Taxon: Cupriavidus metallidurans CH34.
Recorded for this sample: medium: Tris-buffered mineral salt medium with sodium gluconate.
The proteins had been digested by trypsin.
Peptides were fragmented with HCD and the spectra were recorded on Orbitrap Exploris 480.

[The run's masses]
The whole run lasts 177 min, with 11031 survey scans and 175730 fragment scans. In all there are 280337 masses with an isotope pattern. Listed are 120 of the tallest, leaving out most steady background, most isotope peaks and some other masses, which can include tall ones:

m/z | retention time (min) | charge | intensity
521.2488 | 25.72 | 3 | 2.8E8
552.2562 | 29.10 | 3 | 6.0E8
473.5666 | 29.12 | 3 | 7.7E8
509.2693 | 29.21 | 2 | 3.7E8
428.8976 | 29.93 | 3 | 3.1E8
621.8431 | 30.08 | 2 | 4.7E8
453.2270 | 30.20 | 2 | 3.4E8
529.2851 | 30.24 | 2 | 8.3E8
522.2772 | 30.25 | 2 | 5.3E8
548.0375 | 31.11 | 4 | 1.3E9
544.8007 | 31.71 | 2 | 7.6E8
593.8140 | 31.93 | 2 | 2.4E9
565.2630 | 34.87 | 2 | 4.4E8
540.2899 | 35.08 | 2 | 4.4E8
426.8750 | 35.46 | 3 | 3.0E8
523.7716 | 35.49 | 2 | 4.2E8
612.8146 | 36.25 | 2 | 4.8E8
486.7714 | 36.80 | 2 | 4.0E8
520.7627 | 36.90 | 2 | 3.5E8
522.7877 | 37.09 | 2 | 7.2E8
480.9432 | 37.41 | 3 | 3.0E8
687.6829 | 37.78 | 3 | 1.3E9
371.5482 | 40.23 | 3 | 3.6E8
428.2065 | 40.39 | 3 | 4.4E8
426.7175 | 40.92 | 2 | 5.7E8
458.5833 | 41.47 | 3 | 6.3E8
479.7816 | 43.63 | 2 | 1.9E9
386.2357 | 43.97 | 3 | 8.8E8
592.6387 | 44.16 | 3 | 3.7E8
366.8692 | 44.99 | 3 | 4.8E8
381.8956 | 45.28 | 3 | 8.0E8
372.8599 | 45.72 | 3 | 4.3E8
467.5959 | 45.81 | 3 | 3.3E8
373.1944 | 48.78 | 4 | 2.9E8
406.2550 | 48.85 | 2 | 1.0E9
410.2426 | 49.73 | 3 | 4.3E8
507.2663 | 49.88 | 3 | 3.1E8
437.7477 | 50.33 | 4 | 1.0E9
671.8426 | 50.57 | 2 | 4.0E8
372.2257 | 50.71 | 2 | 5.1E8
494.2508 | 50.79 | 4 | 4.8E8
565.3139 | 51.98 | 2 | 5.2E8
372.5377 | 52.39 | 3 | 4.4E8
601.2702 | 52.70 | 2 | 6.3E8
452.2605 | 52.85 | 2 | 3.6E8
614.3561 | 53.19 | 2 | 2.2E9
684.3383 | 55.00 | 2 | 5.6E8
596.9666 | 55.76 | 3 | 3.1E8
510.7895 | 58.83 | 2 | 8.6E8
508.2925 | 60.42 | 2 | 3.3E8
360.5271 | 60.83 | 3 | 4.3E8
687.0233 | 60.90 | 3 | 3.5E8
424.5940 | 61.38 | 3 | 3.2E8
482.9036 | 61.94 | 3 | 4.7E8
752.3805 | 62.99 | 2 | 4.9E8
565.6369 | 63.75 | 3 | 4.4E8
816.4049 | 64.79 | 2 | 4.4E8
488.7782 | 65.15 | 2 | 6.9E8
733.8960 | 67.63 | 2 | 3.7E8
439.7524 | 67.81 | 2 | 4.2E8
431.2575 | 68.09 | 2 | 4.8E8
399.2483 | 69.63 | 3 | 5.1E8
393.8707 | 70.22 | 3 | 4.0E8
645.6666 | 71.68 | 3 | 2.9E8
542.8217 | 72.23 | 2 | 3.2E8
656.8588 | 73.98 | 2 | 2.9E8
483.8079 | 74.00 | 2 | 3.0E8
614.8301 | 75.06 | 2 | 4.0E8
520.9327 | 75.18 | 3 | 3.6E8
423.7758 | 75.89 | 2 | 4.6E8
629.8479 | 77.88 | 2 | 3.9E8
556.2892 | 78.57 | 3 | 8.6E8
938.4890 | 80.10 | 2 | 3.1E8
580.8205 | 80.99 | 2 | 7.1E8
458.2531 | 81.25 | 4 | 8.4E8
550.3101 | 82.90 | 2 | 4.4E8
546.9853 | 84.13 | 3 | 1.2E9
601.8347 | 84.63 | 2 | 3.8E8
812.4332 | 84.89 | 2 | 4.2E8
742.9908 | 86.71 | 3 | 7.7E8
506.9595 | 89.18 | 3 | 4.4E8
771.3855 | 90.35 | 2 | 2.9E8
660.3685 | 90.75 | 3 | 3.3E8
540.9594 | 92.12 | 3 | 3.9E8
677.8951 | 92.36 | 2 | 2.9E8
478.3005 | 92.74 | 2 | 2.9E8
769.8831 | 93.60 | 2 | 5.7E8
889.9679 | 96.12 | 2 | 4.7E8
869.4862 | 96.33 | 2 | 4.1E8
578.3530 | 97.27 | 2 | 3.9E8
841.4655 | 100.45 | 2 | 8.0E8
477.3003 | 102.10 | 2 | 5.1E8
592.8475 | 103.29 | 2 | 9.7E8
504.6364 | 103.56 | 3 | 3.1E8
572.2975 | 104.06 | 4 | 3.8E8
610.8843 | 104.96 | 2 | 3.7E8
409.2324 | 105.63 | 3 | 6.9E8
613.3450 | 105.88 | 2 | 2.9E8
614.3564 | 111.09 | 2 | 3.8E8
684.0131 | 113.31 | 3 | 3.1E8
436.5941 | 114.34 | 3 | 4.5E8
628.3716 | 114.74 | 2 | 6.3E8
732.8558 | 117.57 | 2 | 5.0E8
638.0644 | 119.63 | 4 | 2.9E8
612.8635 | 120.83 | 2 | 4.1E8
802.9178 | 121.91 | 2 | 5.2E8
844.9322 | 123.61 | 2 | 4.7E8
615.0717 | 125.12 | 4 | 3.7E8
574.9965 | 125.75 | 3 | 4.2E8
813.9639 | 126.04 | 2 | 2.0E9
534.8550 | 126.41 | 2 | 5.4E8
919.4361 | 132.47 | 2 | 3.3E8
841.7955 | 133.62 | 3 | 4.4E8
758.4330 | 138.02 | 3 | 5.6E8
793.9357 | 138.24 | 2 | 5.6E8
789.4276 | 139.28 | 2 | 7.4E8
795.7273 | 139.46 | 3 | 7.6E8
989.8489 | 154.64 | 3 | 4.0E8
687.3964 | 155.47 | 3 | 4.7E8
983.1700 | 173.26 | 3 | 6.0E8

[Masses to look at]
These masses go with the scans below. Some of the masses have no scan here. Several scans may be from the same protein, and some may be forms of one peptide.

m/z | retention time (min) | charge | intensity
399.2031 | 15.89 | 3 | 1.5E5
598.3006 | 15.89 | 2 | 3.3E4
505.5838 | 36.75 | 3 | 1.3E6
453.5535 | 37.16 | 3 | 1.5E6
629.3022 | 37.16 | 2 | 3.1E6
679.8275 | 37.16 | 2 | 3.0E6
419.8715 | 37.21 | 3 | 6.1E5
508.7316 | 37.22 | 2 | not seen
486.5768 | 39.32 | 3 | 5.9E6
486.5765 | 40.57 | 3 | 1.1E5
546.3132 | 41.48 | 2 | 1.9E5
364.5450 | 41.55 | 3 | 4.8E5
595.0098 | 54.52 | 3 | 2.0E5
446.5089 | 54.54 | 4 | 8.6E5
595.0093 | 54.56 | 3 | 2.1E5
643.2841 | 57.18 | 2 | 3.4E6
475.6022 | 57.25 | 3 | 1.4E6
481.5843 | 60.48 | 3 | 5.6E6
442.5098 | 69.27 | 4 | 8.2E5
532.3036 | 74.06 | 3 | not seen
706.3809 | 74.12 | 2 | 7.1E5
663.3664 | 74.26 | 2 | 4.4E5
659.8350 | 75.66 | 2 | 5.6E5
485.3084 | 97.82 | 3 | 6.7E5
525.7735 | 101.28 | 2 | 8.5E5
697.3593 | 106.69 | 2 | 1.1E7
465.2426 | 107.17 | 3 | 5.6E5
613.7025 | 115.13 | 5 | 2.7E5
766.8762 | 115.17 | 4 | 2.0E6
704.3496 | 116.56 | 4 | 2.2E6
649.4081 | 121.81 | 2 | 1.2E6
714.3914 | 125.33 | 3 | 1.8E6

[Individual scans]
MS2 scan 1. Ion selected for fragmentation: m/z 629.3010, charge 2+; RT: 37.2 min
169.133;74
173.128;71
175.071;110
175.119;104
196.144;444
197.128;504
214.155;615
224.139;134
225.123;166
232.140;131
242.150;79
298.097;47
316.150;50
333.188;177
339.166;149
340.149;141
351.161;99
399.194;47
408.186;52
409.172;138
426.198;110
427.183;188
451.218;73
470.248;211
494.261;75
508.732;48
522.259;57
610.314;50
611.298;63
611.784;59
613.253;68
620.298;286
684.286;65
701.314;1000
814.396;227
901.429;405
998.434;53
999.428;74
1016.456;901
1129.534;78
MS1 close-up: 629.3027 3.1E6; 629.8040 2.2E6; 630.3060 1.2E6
Best hit: QIDSIAC[Carbamidomethyl]HTGR 0.99
Ions assigned: 701.314 -> y6, 1016.456 -> y9, 214.155 -> a2, 901.429 -> y8, 620.298 -> precursor-H2O^2, 814.396 -> y7, 470.248 -> y4, 427.183 -> b4-NH3, 333.188 -> y3, 225.123 -> b2-NH3, 339.166 -> b3-H2O, 340.149 -> b3-NH3, 224.139 -> b2-H2O, 232.140 -> y2, 426.198 -> b4-H2O, 175.119 -> y1, 351.161 -> y6^2, 242.150 -> b2, 1129.534 -> y10, 999.428 -> y9-NH3, 451.218 -> y8^2, 613.253 -> y5-NH3, 684.286 -> y6-NH3, 611.298 -> b6-NH3, 316.150 -> int IDS, 610.314 -> b6-H2O, 508.732 -> y9^2, 298.097 -> int C[Carbamidomethyl]H

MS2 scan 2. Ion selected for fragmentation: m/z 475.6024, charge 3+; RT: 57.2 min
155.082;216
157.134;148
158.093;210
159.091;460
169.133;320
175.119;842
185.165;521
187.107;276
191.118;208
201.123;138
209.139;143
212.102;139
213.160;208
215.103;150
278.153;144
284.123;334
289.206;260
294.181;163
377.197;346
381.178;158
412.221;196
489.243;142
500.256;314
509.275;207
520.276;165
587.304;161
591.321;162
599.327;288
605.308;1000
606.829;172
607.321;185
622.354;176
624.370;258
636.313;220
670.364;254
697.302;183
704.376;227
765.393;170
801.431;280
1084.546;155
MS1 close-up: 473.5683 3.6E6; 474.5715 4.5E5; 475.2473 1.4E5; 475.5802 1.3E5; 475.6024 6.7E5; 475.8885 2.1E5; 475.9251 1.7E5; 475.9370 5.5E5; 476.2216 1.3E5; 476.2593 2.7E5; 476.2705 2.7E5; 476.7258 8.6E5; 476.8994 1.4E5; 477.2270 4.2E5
Best hit: VLKPGEPVEVAMR 0.99
Ions assigned: 605.308 -> y5, 175.119 -> y1, 185.165 -> a2, 377.197 -> y3, 284.123 -> int PGE, 801.431 -> y7, 624.370 -> b6, 704.376 -> y6, 155.082 -> int PG, 158.093 -> y1-NH3, 213.160 -> b2, 412.221 -> int KPGE, 606.829 -> y11^2, 587.304 -> y5-H2O, 381.178 -> int PGEP, 1084.546 -> y10

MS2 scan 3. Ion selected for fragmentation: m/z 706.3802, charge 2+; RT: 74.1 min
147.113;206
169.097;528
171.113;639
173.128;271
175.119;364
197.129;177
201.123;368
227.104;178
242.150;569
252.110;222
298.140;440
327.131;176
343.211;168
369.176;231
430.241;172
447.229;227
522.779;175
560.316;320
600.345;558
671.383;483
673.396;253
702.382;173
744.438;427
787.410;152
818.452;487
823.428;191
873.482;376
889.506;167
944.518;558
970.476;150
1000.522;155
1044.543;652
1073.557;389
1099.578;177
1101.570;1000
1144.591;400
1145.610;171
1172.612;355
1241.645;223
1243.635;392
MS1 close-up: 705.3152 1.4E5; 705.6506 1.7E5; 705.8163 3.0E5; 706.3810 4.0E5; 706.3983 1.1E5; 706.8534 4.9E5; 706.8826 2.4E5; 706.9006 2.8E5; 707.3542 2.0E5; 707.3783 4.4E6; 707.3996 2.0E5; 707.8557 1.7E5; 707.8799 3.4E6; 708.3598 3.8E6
Best hit: VAPAEAEAILANSR 0.99
Ions assigned: 171.113 -> b2, 944.518 -> y9, 298.140 -> int PAE, 744.438 -> y7, 1144.591 -> y11, 1073.557 -> y10, 873.482 -> y8, 175.119 -> y1, 560.316 -> y5, 673.396 -> y6, 369.176 -> int APAE, 447.229 -> y4, 1241.645 -> y12
Probable second peptide in the scan: AVAAGPEFAGLSPAR, 2+, precursor 707.38. Ions: 242.150 -> b3, 343.211 -> y3, 430.241 -> y4, 600.345 -> y6, 671.383 -> y7, 818.452 -> y8, 1044.543 -> y10, 1101.570 -> y11, 1243.635 -> y13

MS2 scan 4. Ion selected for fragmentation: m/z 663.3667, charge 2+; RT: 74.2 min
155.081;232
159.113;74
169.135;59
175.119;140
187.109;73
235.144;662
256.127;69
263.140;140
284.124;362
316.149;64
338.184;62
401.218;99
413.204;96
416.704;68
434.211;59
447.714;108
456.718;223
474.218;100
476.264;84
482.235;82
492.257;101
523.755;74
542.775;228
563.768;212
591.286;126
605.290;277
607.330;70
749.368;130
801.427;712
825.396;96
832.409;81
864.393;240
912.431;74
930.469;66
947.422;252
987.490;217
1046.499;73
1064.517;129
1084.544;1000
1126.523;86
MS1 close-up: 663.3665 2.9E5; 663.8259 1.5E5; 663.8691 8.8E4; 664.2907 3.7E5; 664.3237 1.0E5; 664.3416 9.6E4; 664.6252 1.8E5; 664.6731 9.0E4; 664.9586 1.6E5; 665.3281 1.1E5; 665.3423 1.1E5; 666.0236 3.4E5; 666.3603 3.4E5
Compared with scan 2, the neutral mass is about 99.07 Da lighter. Recurring here: scan 2's y1, y7 and y10.
Best hit: LKPGEPVEVAMR 0.99
Ions assigned: 1084.544 -> y10, 801.427 -> y7, 284.124 -> int PGE, 542.775 -> y10^2, 987.490 -> y9, 175.119 -> y1, 401.218 -> y7^2, 476.264 -> y4, 930.469 -> y8

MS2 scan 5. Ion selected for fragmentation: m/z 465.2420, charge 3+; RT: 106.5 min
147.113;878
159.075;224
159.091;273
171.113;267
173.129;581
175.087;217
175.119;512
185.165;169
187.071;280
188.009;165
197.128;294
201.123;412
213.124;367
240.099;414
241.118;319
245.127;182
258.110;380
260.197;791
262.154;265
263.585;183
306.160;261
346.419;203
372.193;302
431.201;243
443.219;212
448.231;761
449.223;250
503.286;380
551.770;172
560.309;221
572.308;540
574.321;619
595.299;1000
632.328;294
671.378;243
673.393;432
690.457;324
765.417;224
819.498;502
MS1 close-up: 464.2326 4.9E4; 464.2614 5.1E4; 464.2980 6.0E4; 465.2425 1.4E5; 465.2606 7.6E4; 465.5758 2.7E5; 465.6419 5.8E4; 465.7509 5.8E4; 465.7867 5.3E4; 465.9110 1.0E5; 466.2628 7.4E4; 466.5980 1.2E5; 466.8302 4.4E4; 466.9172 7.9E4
Best hit: TVELGEAVFWSR 0.99
Ions assigned: 595.299 -> y4, 448.231 -> y3, 173.129 -> a2, 175.119 -> y1, 240.099 -> int GEA-H2O, 201.123 -> b2, 258.110 -> int GEA, 159.091 -> immonium W, 262.154 -> y2, 431.201 -> y3-NH3, 245.127 -> y2-NH3

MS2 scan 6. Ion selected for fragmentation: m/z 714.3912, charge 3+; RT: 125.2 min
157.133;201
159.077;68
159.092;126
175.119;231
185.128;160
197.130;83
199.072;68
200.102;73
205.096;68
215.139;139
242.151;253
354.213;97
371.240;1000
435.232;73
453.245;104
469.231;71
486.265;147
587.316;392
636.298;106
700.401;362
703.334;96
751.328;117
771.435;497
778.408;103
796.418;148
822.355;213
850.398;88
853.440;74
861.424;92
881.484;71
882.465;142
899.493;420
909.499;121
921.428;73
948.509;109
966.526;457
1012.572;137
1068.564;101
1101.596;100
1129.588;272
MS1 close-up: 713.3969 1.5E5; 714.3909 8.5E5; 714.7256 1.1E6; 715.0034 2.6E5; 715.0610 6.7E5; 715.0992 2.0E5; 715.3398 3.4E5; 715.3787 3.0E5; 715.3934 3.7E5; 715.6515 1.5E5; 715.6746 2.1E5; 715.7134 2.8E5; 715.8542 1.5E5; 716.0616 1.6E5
Best hit: LTHTLTELGYLQALTDPVR 0.99
Ions assigned: 371.240 -> y3, 771.435 -> y7, 966.526 -> b9, 899.493 -> y8, 587.316 -> y5, 700.401 -> y6, 1129.588 -> b10, 242.151 -> int LQ, 175.119 -> y1, 157.133 -> int AL-CO, 185.128 -> int AL, 796.418 -> b7, 486.265 -> y4, 882.465 -> y8-NH3, 215.139 -> b2, 1012.572 -> y9, 909.499 -> b8, 948.509 -> b9-H2O, 453.245 -> b4, 778.408 -> b7-H2O, 1101.596 -> a10, 354.213 -> y3-NH3, 197.130 -> b2-H2O, 435.232 -> b4-H2O, 200.102 -> int QA, 881.484 -> y8-H2O

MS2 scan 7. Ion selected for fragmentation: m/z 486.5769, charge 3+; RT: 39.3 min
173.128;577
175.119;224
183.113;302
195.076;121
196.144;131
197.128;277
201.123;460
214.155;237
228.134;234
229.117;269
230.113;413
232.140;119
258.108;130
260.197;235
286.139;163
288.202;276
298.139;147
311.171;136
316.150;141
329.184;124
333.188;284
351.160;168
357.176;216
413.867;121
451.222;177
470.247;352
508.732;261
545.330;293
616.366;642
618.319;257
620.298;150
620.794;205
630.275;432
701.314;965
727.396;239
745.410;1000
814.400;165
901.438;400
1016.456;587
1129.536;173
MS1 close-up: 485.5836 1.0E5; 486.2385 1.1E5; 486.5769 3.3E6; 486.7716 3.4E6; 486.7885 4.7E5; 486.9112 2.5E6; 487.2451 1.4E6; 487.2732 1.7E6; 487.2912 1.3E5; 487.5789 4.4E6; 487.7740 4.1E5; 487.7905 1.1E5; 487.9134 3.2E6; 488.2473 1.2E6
Relative to scan 1, the neutral mass is about 200.12 Da heavier. The peaks in common include scan 1's y6, y6^2, y7, y8, y8^2, y9, y9^2 and y10.
Best hit: VTQIDSIAC[Carbamidomethyl]HTGR 0.99
Ions assigned: 701.314 -> y6, 1016.456 -> y9, 173.128 -> a2, 201.123 -> b2, 630.275 -> y5, 230.113 -> int TQ, 901.438 -> y8, 470.247 -> y4, 183.113 -> b2-H2O, 333.188 -> y3, 229.117 -> int ID, 508.732 -> y9^2, 175.119 -> y1, 620.794 -> y11-NH3^2, 451.222 -> y8^2, 1129.536 -> y10, 351.160 -> y6^2, 814.400 -> y7, 620.298 -> y11-H2O^2, 298.139 -> int IDS-H2O, 316.150 -> int IDS, 311.171 -> b3-H2O, 329.184 -> b3, 232.140 -> y2
Probable second peptide in the scan: AGVEAGEVIK, 2+, precursor 486.77. Ions: 228.134 -> b3, 260.197 -> y2, 357.176 -> b4, 545.330 -> y5, 616.366 -> y6, 745.410 -> y7

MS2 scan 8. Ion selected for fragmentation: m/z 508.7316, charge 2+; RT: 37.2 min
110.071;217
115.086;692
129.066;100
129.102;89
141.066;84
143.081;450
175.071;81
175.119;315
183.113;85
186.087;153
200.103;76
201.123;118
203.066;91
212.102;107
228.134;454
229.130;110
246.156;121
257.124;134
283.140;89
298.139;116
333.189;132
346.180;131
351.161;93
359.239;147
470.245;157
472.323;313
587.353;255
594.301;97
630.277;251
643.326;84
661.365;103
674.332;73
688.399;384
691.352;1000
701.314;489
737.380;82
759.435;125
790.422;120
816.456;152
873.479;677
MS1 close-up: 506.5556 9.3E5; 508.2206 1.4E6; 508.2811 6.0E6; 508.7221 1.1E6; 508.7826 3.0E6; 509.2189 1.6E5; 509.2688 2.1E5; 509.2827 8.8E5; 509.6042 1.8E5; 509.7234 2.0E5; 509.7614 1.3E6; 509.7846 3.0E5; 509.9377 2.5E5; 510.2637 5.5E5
Against scan 1, this peptide measures about 241.14 Da lighter. Recurring here: scan 1's y1, y3, y4, y6 and y6^2.
Best hit: DSIAC[Carbamidomethyl]HTGR 0.99
Ions assigned: 701.314 -> y6, 175.119 -> y1, 630.277 -> y5, 110.071 -> immonium H, 470.245 -> y4, 333.189 -> y3, 298.139 -> b3-H2O, 351.161 -> y6^2, 203.066 -> b2, 175.071 -> a2

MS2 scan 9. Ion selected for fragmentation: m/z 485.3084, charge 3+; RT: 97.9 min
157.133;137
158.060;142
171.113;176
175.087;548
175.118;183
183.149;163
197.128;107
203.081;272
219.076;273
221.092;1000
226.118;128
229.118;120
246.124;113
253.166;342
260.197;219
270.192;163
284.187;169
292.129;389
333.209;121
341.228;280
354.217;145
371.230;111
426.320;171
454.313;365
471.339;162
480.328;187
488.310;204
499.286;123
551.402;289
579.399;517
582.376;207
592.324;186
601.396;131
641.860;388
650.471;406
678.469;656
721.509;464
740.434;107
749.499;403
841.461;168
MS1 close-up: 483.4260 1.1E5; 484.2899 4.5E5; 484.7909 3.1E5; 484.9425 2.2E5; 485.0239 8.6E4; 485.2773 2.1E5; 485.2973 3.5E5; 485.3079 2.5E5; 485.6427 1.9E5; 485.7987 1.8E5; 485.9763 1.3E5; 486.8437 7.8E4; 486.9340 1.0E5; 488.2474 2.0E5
Best hit: RAILQTGLIVELK 0.99
Ions assigned: 454.313 -> b4, 341.228 -> b3, 260.197 -> y2, 582.376 -> b5, 488.310 -> y4, 426.320 -> a4, 601.396 -> y5, 333.209 -> b6-H2O^2, 371.230 -> y3-H2O, 740.434 -> b7

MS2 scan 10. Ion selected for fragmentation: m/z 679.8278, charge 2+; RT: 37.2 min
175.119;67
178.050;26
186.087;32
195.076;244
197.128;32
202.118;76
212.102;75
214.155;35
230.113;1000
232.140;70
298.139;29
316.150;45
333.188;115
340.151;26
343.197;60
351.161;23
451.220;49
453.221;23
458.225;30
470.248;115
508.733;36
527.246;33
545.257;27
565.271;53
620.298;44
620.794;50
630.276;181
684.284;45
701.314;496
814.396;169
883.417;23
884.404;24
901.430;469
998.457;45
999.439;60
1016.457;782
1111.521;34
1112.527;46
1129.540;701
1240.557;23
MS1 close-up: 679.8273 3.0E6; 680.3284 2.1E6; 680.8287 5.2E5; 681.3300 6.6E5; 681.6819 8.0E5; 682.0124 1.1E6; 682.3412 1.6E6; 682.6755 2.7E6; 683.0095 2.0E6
Against scan 7, the neutral mass is about 99.07 Da lighter. Recurring here: scan 7's y6, y6^2, y7, y8, y8^2, y9, y9^2 and y10. Shifted by that mass: scan 7's b3 to 230.113 (b2 here).
Best hit: TQIDSIAC[Carbamidomethyl]HTGR 0.99
Ions assigned: 230.113 -> b2, 1016.457 -> y9, 1129.540 -> y10, 701.314 -> y6, 901.430 -> y8, 630.276 -> y5, 814.396 -> y7, 333.188 -> y3, 470.248 -> y4, 202.118 -> a2, 212.102 -> b2-H2O, 232.140 -> y2, 175.119 -> y1, 343.197 -> b3, 999.439 -> y9-NH3, 565.271 -> y10^2, 620.794 -> y11-NH3^2, 451.220 -> y8^2, 1112.527 -> y10-H2O iso1, 316.150 -> int IDS, 684.284 -> y6-NH3, 620.298 -> y11-H2O^2, 508.733 -> y9^2, 1111.521 -> y10-H2O, 527.246 -> b5-H2O, 458.225 -> b4, 298.139 -> int IDS-H2O, 545.257 -> b5, 884.404 -> y8-NH3, 453.221 -> y4-NH3, 351.161 -> y6^2, 883.417 -> y8-H2O

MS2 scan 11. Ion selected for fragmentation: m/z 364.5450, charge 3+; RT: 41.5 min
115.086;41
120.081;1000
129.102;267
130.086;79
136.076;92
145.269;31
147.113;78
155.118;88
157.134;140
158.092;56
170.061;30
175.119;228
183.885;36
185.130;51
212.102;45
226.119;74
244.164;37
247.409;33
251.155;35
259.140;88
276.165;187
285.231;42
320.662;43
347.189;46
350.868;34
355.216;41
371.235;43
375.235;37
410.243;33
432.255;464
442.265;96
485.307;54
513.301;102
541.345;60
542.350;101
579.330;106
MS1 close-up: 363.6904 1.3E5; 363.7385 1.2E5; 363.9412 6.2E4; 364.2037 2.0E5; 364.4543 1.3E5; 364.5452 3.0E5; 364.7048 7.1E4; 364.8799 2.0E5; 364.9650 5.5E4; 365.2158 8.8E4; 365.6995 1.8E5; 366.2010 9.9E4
Best hit: KIEAAFGVTR 0.99
Ions assigned: 120.081 -> immonium F, 432.255 -> y4, 175.119 -> y1, 276.165 -> y2, 579.330 -> y5, 513.301 -> b5, 442.265 -> b4, 259.140 -> y2-NH3, 158.092 -> y1-NH3, 485.307 -> a5, 371.235 -> b3, 375.235 -> y3

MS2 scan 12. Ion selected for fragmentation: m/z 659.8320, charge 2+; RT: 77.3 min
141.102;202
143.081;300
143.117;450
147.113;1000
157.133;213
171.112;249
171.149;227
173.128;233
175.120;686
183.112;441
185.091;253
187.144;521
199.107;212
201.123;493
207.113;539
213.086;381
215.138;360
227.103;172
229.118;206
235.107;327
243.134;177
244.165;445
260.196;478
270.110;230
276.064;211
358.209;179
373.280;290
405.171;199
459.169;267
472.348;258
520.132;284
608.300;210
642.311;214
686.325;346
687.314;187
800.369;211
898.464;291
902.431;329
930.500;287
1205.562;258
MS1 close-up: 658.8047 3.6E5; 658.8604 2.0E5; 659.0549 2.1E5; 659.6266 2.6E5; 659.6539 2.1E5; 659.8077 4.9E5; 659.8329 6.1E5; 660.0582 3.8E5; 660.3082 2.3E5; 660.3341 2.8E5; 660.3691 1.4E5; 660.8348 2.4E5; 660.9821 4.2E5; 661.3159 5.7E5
Best hit: LDC[Carbamidomethyl]DEDVVLLK 0.99
Ions assigned: 147.113 -> y1, 201.123 -> a2, 260.196 -> y2, 373.280 -> y3, 930.500 -> y8, 520.132 -> int DC[Carbamidomethyl]DE, 459.169 -> int DEDV, 1205.562 -> y10, 472.348 -> y4, 229.118 -> b2

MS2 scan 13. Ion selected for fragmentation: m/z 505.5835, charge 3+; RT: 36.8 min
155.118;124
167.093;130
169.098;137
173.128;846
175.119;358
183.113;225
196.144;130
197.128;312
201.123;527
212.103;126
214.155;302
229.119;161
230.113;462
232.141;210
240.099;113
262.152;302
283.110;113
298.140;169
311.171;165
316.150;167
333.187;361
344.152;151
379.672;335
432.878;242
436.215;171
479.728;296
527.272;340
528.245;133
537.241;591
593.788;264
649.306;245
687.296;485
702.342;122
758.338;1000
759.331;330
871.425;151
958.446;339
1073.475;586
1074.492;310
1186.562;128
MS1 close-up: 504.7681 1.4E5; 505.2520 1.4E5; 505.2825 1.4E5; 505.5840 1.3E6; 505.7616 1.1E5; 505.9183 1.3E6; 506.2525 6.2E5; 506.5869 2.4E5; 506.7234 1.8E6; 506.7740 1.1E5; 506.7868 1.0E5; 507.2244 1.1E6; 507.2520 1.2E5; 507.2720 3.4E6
Relative to scan 7, this peptide measures about 57.02 Da heavier. The peaks in common include scan 7's b2, y1, y2 and y3. Shifted by that mass, divided by the ion's charge: scan 7's y4 to 527.272, y5 to 687.296, y6 to 758.338, y6^2 to 379.672, y7 to 871.425.
Best hit: VTQIDSIAC[Carbamidomethyl]H[Carbamidomethyl]TGR 0.90
Ions assigned: 758.338 -> y6, 173.128 -> a2, 537.241 -> y9^2, 1073.475 -> y9, 201.123 -> b2, 687.296 -> y5, 230.113 -> int TQ, 333.187 -> y3, 175.119 -> y1, 527.272 -> y4, 958.446 -> y8, 379.672 -> y6^2, 479.728 -> y8^2, 593.788 -> y10^2, 649.306 -> y11-NH3^2, 183.113 -> b2-H2O, 232.141 -> y2, 436.215 -> y7^2, 298.140 -> int IDS-H2O, 316.150 -> int IDS, 311.171 -> b3-H2O, 229.119 -> int ID, 344.152 -> y5^2, 871.425 -> y7, 528.245 -> y9-H2O^2, 1186.562 -> y10, 212.103 -> int TQ-H2O

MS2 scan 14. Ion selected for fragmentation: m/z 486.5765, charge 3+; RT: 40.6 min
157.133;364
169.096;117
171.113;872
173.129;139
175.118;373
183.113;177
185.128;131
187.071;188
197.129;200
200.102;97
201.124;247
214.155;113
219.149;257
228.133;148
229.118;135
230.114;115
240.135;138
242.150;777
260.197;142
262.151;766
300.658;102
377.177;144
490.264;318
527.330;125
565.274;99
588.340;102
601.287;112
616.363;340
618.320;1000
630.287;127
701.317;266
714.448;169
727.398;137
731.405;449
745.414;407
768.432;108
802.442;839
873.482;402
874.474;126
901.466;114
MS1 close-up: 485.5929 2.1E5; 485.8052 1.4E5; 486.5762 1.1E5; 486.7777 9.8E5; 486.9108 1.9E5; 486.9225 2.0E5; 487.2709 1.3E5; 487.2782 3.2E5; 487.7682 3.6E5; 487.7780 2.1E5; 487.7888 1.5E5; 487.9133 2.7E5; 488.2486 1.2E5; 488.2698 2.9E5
The same precursor as scan 7. Shared peaks include that scan's b2, y1, y5 and y6.
Best hit: VTQIDSIAC[Carbamidomethyl]HTGR 0.90
Ions assigned: 175.118 -> y1, 701.317 -> y6, 201.124 -> b2, 183.113 -> b2-H2O, 173.129 -> a2, 630.287 -> y5, 565.274 -> y10^2

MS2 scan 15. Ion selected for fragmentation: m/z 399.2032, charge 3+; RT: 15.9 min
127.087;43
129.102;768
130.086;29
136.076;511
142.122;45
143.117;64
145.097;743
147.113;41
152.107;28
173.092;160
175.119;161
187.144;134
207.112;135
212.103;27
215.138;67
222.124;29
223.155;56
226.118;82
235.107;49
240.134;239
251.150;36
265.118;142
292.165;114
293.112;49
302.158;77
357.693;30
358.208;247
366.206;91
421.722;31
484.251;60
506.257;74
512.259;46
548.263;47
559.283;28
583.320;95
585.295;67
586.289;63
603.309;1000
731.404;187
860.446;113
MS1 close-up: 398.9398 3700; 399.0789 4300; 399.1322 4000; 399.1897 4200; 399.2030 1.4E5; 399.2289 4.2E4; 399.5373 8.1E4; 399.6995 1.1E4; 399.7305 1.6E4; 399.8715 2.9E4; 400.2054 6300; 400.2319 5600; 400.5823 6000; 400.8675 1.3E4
Best hit: TAYEKPTTER 0.99
Ions assigned: 603.309 -> y5, 145.097 -> a2, 136.076 -> immonium Y, 731.404 -> y6, 175.119 -> y1, 173.092 -> b2, 265.118 -> int YE-CO, 207.112 -> int AY-CO, 860.446 -> y7, 366.206 -> y6^2, 302.158 -> y5^2, 506.257 -> y4, 585.295 -> y5-H2O, 235.107 -> int AY, 293.112 -> int YE, 512.259 -> y8^2, 421.722 -> y7-H2O^2, 357.693 -> y6-NH3^2

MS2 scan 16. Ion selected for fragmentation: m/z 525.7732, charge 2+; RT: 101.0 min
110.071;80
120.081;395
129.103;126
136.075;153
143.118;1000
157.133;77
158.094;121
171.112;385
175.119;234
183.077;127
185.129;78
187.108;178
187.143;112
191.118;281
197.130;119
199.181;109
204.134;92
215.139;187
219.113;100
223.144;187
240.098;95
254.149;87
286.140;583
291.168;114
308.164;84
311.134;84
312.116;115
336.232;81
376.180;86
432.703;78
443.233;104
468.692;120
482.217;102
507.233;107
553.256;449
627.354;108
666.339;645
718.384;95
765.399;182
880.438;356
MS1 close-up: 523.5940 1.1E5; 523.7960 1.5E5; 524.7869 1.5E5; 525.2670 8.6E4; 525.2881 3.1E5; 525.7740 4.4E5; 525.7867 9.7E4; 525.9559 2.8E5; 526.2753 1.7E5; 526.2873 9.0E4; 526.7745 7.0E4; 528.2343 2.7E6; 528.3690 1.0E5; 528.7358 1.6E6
Best hit: GLDVLAC[Carbamidomethyl]FR 0.99
Ions assigned: 143.118 -> a2, 666.339 -> y5, 286.140 -> b3, 553.256 -> y4, 120.081 -> immonium F, 171.112 -> b2, 880.438 -> y7, 175.119 -> y1, 765.399 -> y6, 158.094 -> y1-NH3, 482.217 -> y3, 185.129 -> int LA, 157.133 -> int LA-CO

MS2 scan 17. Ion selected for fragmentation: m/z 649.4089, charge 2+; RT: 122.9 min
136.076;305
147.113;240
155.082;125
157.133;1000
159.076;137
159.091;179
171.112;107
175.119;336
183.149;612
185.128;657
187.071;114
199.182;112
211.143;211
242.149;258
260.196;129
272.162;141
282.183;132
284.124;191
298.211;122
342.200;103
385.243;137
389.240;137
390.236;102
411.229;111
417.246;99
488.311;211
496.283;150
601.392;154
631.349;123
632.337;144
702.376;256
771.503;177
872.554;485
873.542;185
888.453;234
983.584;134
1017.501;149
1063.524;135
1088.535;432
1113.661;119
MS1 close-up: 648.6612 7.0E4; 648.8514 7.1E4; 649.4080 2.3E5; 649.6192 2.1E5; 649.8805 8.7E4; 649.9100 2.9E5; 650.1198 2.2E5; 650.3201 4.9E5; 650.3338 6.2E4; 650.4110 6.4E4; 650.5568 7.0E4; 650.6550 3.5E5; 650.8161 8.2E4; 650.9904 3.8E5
Against scan 9, the neutral mass is about 156.10 Da lighter. Recurring here: that scan's y2, y4 and y5. Shifted by that mass: scan 9's b3 to 185.128 (b2 here), b4 to 298.211 (b3 here).
Best hit: AILQTGLIVELK 0.99
Ions assigned: 157.133 -> a2, 185.128 -> b2, 872.554 -> y8, 147.113 -> y1, 488.311 -> y4, 771.503 -> y7, 601.392 -> y5, 272.162 -> int TGL, 389.240 -> y3, 385.243 -> int TGLI, 983.584 -> y9-NH3, 260.196 -> y2, 298.211 -> b3, 342.200 -> int IVE

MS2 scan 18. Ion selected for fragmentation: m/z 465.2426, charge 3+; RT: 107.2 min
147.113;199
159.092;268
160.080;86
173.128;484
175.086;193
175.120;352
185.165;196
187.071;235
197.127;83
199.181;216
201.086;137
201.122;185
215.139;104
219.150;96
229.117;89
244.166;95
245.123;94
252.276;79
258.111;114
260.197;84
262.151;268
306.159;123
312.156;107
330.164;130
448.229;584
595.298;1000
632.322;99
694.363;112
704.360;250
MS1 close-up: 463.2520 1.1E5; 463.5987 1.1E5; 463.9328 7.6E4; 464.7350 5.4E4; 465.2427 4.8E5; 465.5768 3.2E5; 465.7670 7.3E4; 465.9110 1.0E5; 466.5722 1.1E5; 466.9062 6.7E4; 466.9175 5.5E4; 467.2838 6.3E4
The same precursor as scan 5. Recurring here: that scan's b2, y1, y2, y3 and y4.
Best hit: TVELGEAVFWSR 0.99
Ions assigned: 595.298 -> y4, 448.229 -> y3, 173.128 -> a2, 175.120 -> y1, 262.151 -> y2, 159.092 -> immonium W, 187.071 -> int GE, 201.122 -> b2, 201.086 -> int EA, 330.164 -> b3, 694.363 -> y5, 312.156 -> b3-H2O, 245.123 -> y2-NH3, 229.117 -> int VE

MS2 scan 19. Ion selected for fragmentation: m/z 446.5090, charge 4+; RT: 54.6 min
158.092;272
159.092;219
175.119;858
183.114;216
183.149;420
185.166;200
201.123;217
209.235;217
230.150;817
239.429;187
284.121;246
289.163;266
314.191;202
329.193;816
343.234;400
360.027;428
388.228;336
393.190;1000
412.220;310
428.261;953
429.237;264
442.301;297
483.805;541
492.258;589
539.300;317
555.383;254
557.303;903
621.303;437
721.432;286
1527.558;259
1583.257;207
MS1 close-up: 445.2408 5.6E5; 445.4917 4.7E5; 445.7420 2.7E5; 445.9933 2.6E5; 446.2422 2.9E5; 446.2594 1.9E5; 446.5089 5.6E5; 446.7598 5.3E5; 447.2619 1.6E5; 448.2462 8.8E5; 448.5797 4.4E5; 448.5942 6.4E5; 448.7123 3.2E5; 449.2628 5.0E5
Best hit: TKIVLKPGEPVEVAM[Oxidation]R 0.99
Ions assigned: 393.190 -> y3, 428.261 -> y4-CH4SO, 557.303 -> y5-CH4SO, 175.119 -> y1, 230.150 -> b2, 329.193 -> y3-CH4SO, 492.258 -> y4, 483.805 -> b9^2, 621.303 -> y5, 343.234 -> b3, 412.220 -> int KPGE, 442.301 -> b4, 158.092 -> y1-NH3, 555.383 -> b5

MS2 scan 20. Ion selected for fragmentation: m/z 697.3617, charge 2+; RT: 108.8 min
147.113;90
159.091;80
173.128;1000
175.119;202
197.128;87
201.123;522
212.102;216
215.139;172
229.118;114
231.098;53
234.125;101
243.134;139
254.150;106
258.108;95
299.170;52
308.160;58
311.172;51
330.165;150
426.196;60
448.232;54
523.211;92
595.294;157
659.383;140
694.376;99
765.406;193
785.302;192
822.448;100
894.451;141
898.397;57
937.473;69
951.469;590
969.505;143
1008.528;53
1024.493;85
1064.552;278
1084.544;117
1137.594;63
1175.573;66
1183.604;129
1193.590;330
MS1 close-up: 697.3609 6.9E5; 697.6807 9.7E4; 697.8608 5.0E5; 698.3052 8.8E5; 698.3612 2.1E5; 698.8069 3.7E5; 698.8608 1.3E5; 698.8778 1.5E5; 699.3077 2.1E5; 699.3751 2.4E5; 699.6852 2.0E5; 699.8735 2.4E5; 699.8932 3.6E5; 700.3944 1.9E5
The same neutral mass as scan 18, in a different charge state, but 2 min later. The peaks in common include that scan's b2, b3, y1, y3, y4 and y5.
Best hit: TVELGEAVFWSR 0.99
Ions assigned: 173.128 -> a2, 951.469 -> y8, 201.123 -> b2, 1193.590 -> y10, 1064.552 -> y9, 175.119 -> y1, 765.406 -> y6, 215.139 -> int EL-CO, 595.294 -> y4, 330.165 -> b3, 894.451 -> y7, 243.134 -> int EL, 229.118 -> int VE, 694.376 -> y5, 258.108 -> int GEA, 159.091 -> immonium W, 1175.573 -> y10-H2O, 448.232 -> y3

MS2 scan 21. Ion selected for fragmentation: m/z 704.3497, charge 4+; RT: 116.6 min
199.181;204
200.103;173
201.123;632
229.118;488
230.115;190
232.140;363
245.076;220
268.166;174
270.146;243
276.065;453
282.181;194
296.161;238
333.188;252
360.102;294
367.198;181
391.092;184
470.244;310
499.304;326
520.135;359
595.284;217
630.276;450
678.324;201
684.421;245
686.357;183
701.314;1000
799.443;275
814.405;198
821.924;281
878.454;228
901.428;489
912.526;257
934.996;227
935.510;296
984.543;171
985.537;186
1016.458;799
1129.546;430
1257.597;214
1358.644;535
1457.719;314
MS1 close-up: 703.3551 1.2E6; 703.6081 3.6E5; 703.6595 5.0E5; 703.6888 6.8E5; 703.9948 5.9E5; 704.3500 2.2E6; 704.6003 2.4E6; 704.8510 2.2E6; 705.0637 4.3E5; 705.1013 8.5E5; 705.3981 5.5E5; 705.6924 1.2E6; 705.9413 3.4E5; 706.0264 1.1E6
Compared with scan 7, the neutral mass is about 1356.66 Da heavier. Shared peaks include scan 7's y3, y4, y5, y6, y7, y8, y9 and y10.
Best hit: LDC[Carbamidomethyl]DEDVVLLK[Carbamidomethyl]VTQIDSIAC[Carbamidomethyl]HTGR 0.90
Ions assigned: 701.314 -> y6, 1016.458 -> y9, 201.123 -> a2, 1358.644 -> y12, 901.428 -> y8, 229.118 -> b2, 276.065 -> int DC[Carbamidomethyl], 630.276 -> y5, 1129.546 -> y10, 232.140 -> y2, 520.135 -> int DC[Carbamidomethyl]DE, 1457.719 -> y13, 470.244 -> y4, 360.102 -> int DED, 821.924 -> y14^2, 333.188 -> y3, 878.454 -> y15^2, 934.996 -> y16^2, 245.076 -> int DE, 1257.597 -> y11, 814.405 -> y7, 230.115 -> int TQ, 391.092 -> int DC[Carbamidomethyl]D, 984.543 -> y17^2

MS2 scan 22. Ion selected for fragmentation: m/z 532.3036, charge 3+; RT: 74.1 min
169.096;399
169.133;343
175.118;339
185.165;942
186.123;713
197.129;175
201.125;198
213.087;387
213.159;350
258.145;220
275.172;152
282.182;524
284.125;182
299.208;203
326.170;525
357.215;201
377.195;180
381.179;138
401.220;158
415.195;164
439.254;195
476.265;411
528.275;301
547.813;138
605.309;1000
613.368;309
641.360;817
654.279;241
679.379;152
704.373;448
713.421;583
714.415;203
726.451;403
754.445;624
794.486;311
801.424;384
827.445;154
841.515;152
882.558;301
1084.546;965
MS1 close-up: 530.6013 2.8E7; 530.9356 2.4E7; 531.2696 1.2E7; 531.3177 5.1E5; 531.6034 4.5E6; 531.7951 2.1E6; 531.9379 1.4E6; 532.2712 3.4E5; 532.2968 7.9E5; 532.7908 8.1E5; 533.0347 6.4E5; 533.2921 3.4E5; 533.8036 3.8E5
Against scan 2, this peptide measures about 170.10 Da heavier. The peaks in common include scan 2's y1, y3, y5, y6, y7 and y10. Moved by the same mass: that scan's b6 to 794.486 (b7 here).
Best hit: IVLK[Carbamidomethyl]PGEPVEVAMR 0.70
Ions assigned: 605.309 -> y5, 1084.546 -> y10, 185.165 -> a2, 326.170 -> int EPV, 704.373 -> y6, 476.265 -> y4, 801.424 -> y7, 213.159 -> b2, 175.118 -> y1, 794.486 -> b7, 284.125 -> int PGE, 377.195 -> y3, 401.220 -> y7^2, 381.179 -> int PGEP

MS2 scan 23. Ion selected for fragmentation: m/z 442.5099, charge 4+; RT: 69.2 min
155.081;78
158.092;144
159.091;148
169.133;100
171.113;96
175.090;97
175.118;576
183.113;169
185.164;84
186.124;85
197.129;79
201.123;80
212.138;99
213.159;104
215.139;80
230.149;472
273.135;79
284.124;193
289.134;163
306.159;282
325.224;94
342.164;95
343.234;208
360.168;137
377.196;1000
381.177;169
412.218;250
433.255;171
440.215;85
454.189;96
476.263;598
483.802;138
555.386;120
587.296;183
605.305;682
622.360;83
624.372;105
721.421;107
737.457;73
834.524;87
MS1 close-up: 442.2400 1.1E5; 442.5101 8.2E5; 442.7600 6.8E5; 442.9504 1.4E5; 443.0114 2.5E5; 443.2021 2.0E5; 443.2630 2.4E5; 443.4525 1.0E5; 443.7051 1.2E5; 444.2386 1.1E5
Against scan 19, the neutral mass is about 16.00 Da lighter. Recurring here: that scan's b2, b3, b5, b9^2 and y1. Moved by the same mass: that scan's y3 to 377.196, y4 to 476.263, y5 to 605.305.
Best hit: TKIVLKPGEPVEVAMR 0.99
Ions assigned: 377.196 -> y3, 605.305 -> y5, 476.263 -> y4, 175.118 -> y1, 230.149 -> b2, 306.159 -> y2, 412.218 -> int KPGE, 343.234 -> b3, 284.124 -> int PGE, 587.296 -> y5-H2O, 381.177 -> int PGEP, 289.134 -> y2-NH3, 158.092 -> y1-NH3, 483.802 -> b9^2, 360.168 -> y3-NH3, 555.386 -> b5, 213.159 -> int IV, 169.133 -> int PV-CO, 212.138 -> b2-H2O, 171.113 -> int VA, 325.224 -> b3-H2O, 185.164 -> int IV-CO, 197.129 -> int PV, 155.081 -> int PG

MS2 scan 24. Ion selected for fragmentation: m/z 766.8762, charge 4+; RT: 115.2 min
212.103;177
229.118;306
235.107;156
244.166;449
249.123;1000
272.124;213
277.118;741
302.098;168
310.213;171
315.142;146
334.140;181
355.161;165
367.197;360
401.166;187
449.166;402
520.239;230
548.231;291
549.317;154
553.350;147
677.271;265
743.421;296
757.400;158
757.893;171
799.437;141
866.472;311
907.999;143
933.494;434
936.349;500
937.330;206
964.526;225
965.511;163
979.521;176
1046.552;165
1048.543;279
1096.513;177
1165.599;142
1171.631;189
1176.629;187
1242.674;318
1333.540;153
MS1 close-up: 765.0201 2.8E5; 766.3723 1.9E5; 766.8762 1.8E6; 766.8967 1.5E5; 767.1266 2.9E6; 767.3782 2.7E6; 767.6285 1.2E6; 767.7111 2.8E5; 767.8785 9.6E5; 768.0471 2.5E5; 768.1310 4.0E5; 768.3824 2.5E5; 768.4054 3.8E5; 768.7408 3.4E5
Best hit: FEGDVESGDWQTVEPVLKDPSSIYAAKP 0.90
Ions assigned: 249.123 -> a2, 277.118 -> b2, 936.349 -> b9, 244.166 -> y2, 933.494 -> y9, 449.166 -> b4, 229.118 -> int VE, 743.421 -> y14^2, 548.231 -> b5, 1048.543 -> y10, 677.271 -> b6, 520.239 -> a5, 272.124 -> int GDV, 401.166 -> int EGDV, 1176.629 -> y11, 334.140 -> b3, 310.213 -> int PVL, 302.098 -> int EGD, 235.107 -> int YA, 1333.540 -> b12-H2O, 315.142 -> int WQ, 907.999 -> y17^2, 799.437 -> y15-NH3^2

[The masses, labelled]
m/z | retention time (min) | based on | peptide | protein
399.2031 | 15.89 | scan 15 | TAYEKPTTER | rpsU1
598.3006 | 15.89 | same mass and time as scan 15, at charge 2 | TAYEKPTTER | rpsU1
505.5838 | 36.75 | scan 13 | VTQIDSIAC[Carbamidomethyl]H[Carbamidomethyl]TGR | hisI
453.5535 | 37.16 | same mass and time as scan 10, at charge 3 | TQIDSIAC[Carbamidomethyl]HTGR | hisI
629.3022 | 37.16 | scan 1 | QIDSIAC[Carbamidomethyl]HTGR | hisI
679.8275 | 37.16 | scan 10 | TQIDSIAC[Carbamidomethyl]HTGR | hisI
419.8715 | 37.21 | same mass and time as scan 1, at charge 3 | QIDSIAC[Carbamidomethyl]HTGR | hisI
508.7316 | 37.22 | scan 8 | DSIAC[Carbamidomethyl]HTGR | hisI
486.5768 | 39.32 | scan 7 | VTQIDSIAC[Carbamidomethyl]HTGR | hisI
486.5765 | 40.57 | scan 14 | VTQIDSIAC[Carbamidomethyl]HTGR | hisI
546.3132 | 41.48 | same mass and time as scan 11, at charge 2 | KIEAAFGVTR | Transcriptional regulator, IclR family (Q1LE32)
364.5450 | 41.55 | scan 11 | KIEAAFGVTR | Transcriptional regulator, IclR family (Q1LE32)
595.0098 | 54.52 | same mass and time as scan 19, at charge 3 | TKIVLKPGEPVEVAM[Oxidation]R | rpsU1
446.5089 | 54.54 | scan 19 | TKIVLKPGEPVEVAM[Oxidation]R | rpsU1
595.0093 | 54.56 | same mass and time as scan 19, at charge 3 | TKIVLKPGEPVEVAM[Oxidation]R | rpsU1
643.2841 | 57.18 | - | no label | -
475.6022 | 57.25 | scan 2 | VLKPGEPVEVAMR | rpsU1
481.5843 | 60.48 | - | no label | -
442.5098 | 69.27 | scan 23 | TKIVLKPGEPVEVAMR | rpsU1
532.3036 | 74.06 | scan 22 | IVLK[Carbamidomethyl]PGEPVEVAMR (uncertain) | rpsU1, if the peptide is right
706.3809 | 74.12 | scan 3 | VAPAEAEAILANSR | Transcriptional regulator, IclR family (Q1LE32)
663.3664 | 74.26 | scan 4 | LKPGEPVEVAMR | rpsU1
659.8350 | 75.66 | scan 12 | LDC[Carbamidomethyl]DEDVVLLK | hisI
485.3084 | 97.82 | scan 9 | RAILQTGLIVELK | rpsU1
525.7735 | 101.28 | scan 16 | GLDVLAC[Carbamidomethyl]FR | Transcriptional regulator, IclR family (Q1LE32)
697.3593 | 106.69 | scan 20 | TVELGEAVFWSR | hisI
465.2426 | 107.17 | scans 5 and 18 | TVELGEAVFWSR | hisI
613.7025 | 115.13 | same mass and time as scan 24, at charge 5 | FEGDVESGDWQTVEPVLKDPSSIYAAKP | hisI
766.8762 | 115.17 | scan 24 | FEGDVESGDWQTVEPVLKDPSSIYAAKP | hisI
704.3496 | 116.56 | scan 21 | LDC[Carbamidomethyl]DEDVVLLK[Carbamidomethyl]VTQIDSIAC[Carbamidomethyl]HTGR | hisI
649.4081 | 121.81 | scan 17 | AILQTGLIVELK | rpsU1
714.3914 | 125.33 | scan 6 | LTHTLTELGYLQALTDPVR | Transcriptional regulator, IclR family (Q1LE32)

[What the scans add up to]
- Scans 1, 5, 7, 8, 10, 12, 13, 14, 18, 20, 21 and 24: 8 peptides of Phosphoribosyl-AMP cyclohydrolase (hisI, Q1LIB3). These scans cover residues 43-54, 77-100 and 108-135 of its 135 residues.
- Scans 2, 4, 9, 15, 17, 19 and 23: 6 peptides of Small ribosomal subunit protein bS21A (rpsU1, Q1LKJ4). These scans cover residues 2-17, 21-33 and 36-45 of its 70 residues. Scan 22 may belong here too.
- Scans 3, 6, 11 and 16: 4 peptides of Transcriptional regulator, IclR family (Rmet_4732, Q1LE32). These scans cover residues 32-40, 65-83, 187-200 and 265-274 of its 274 residues.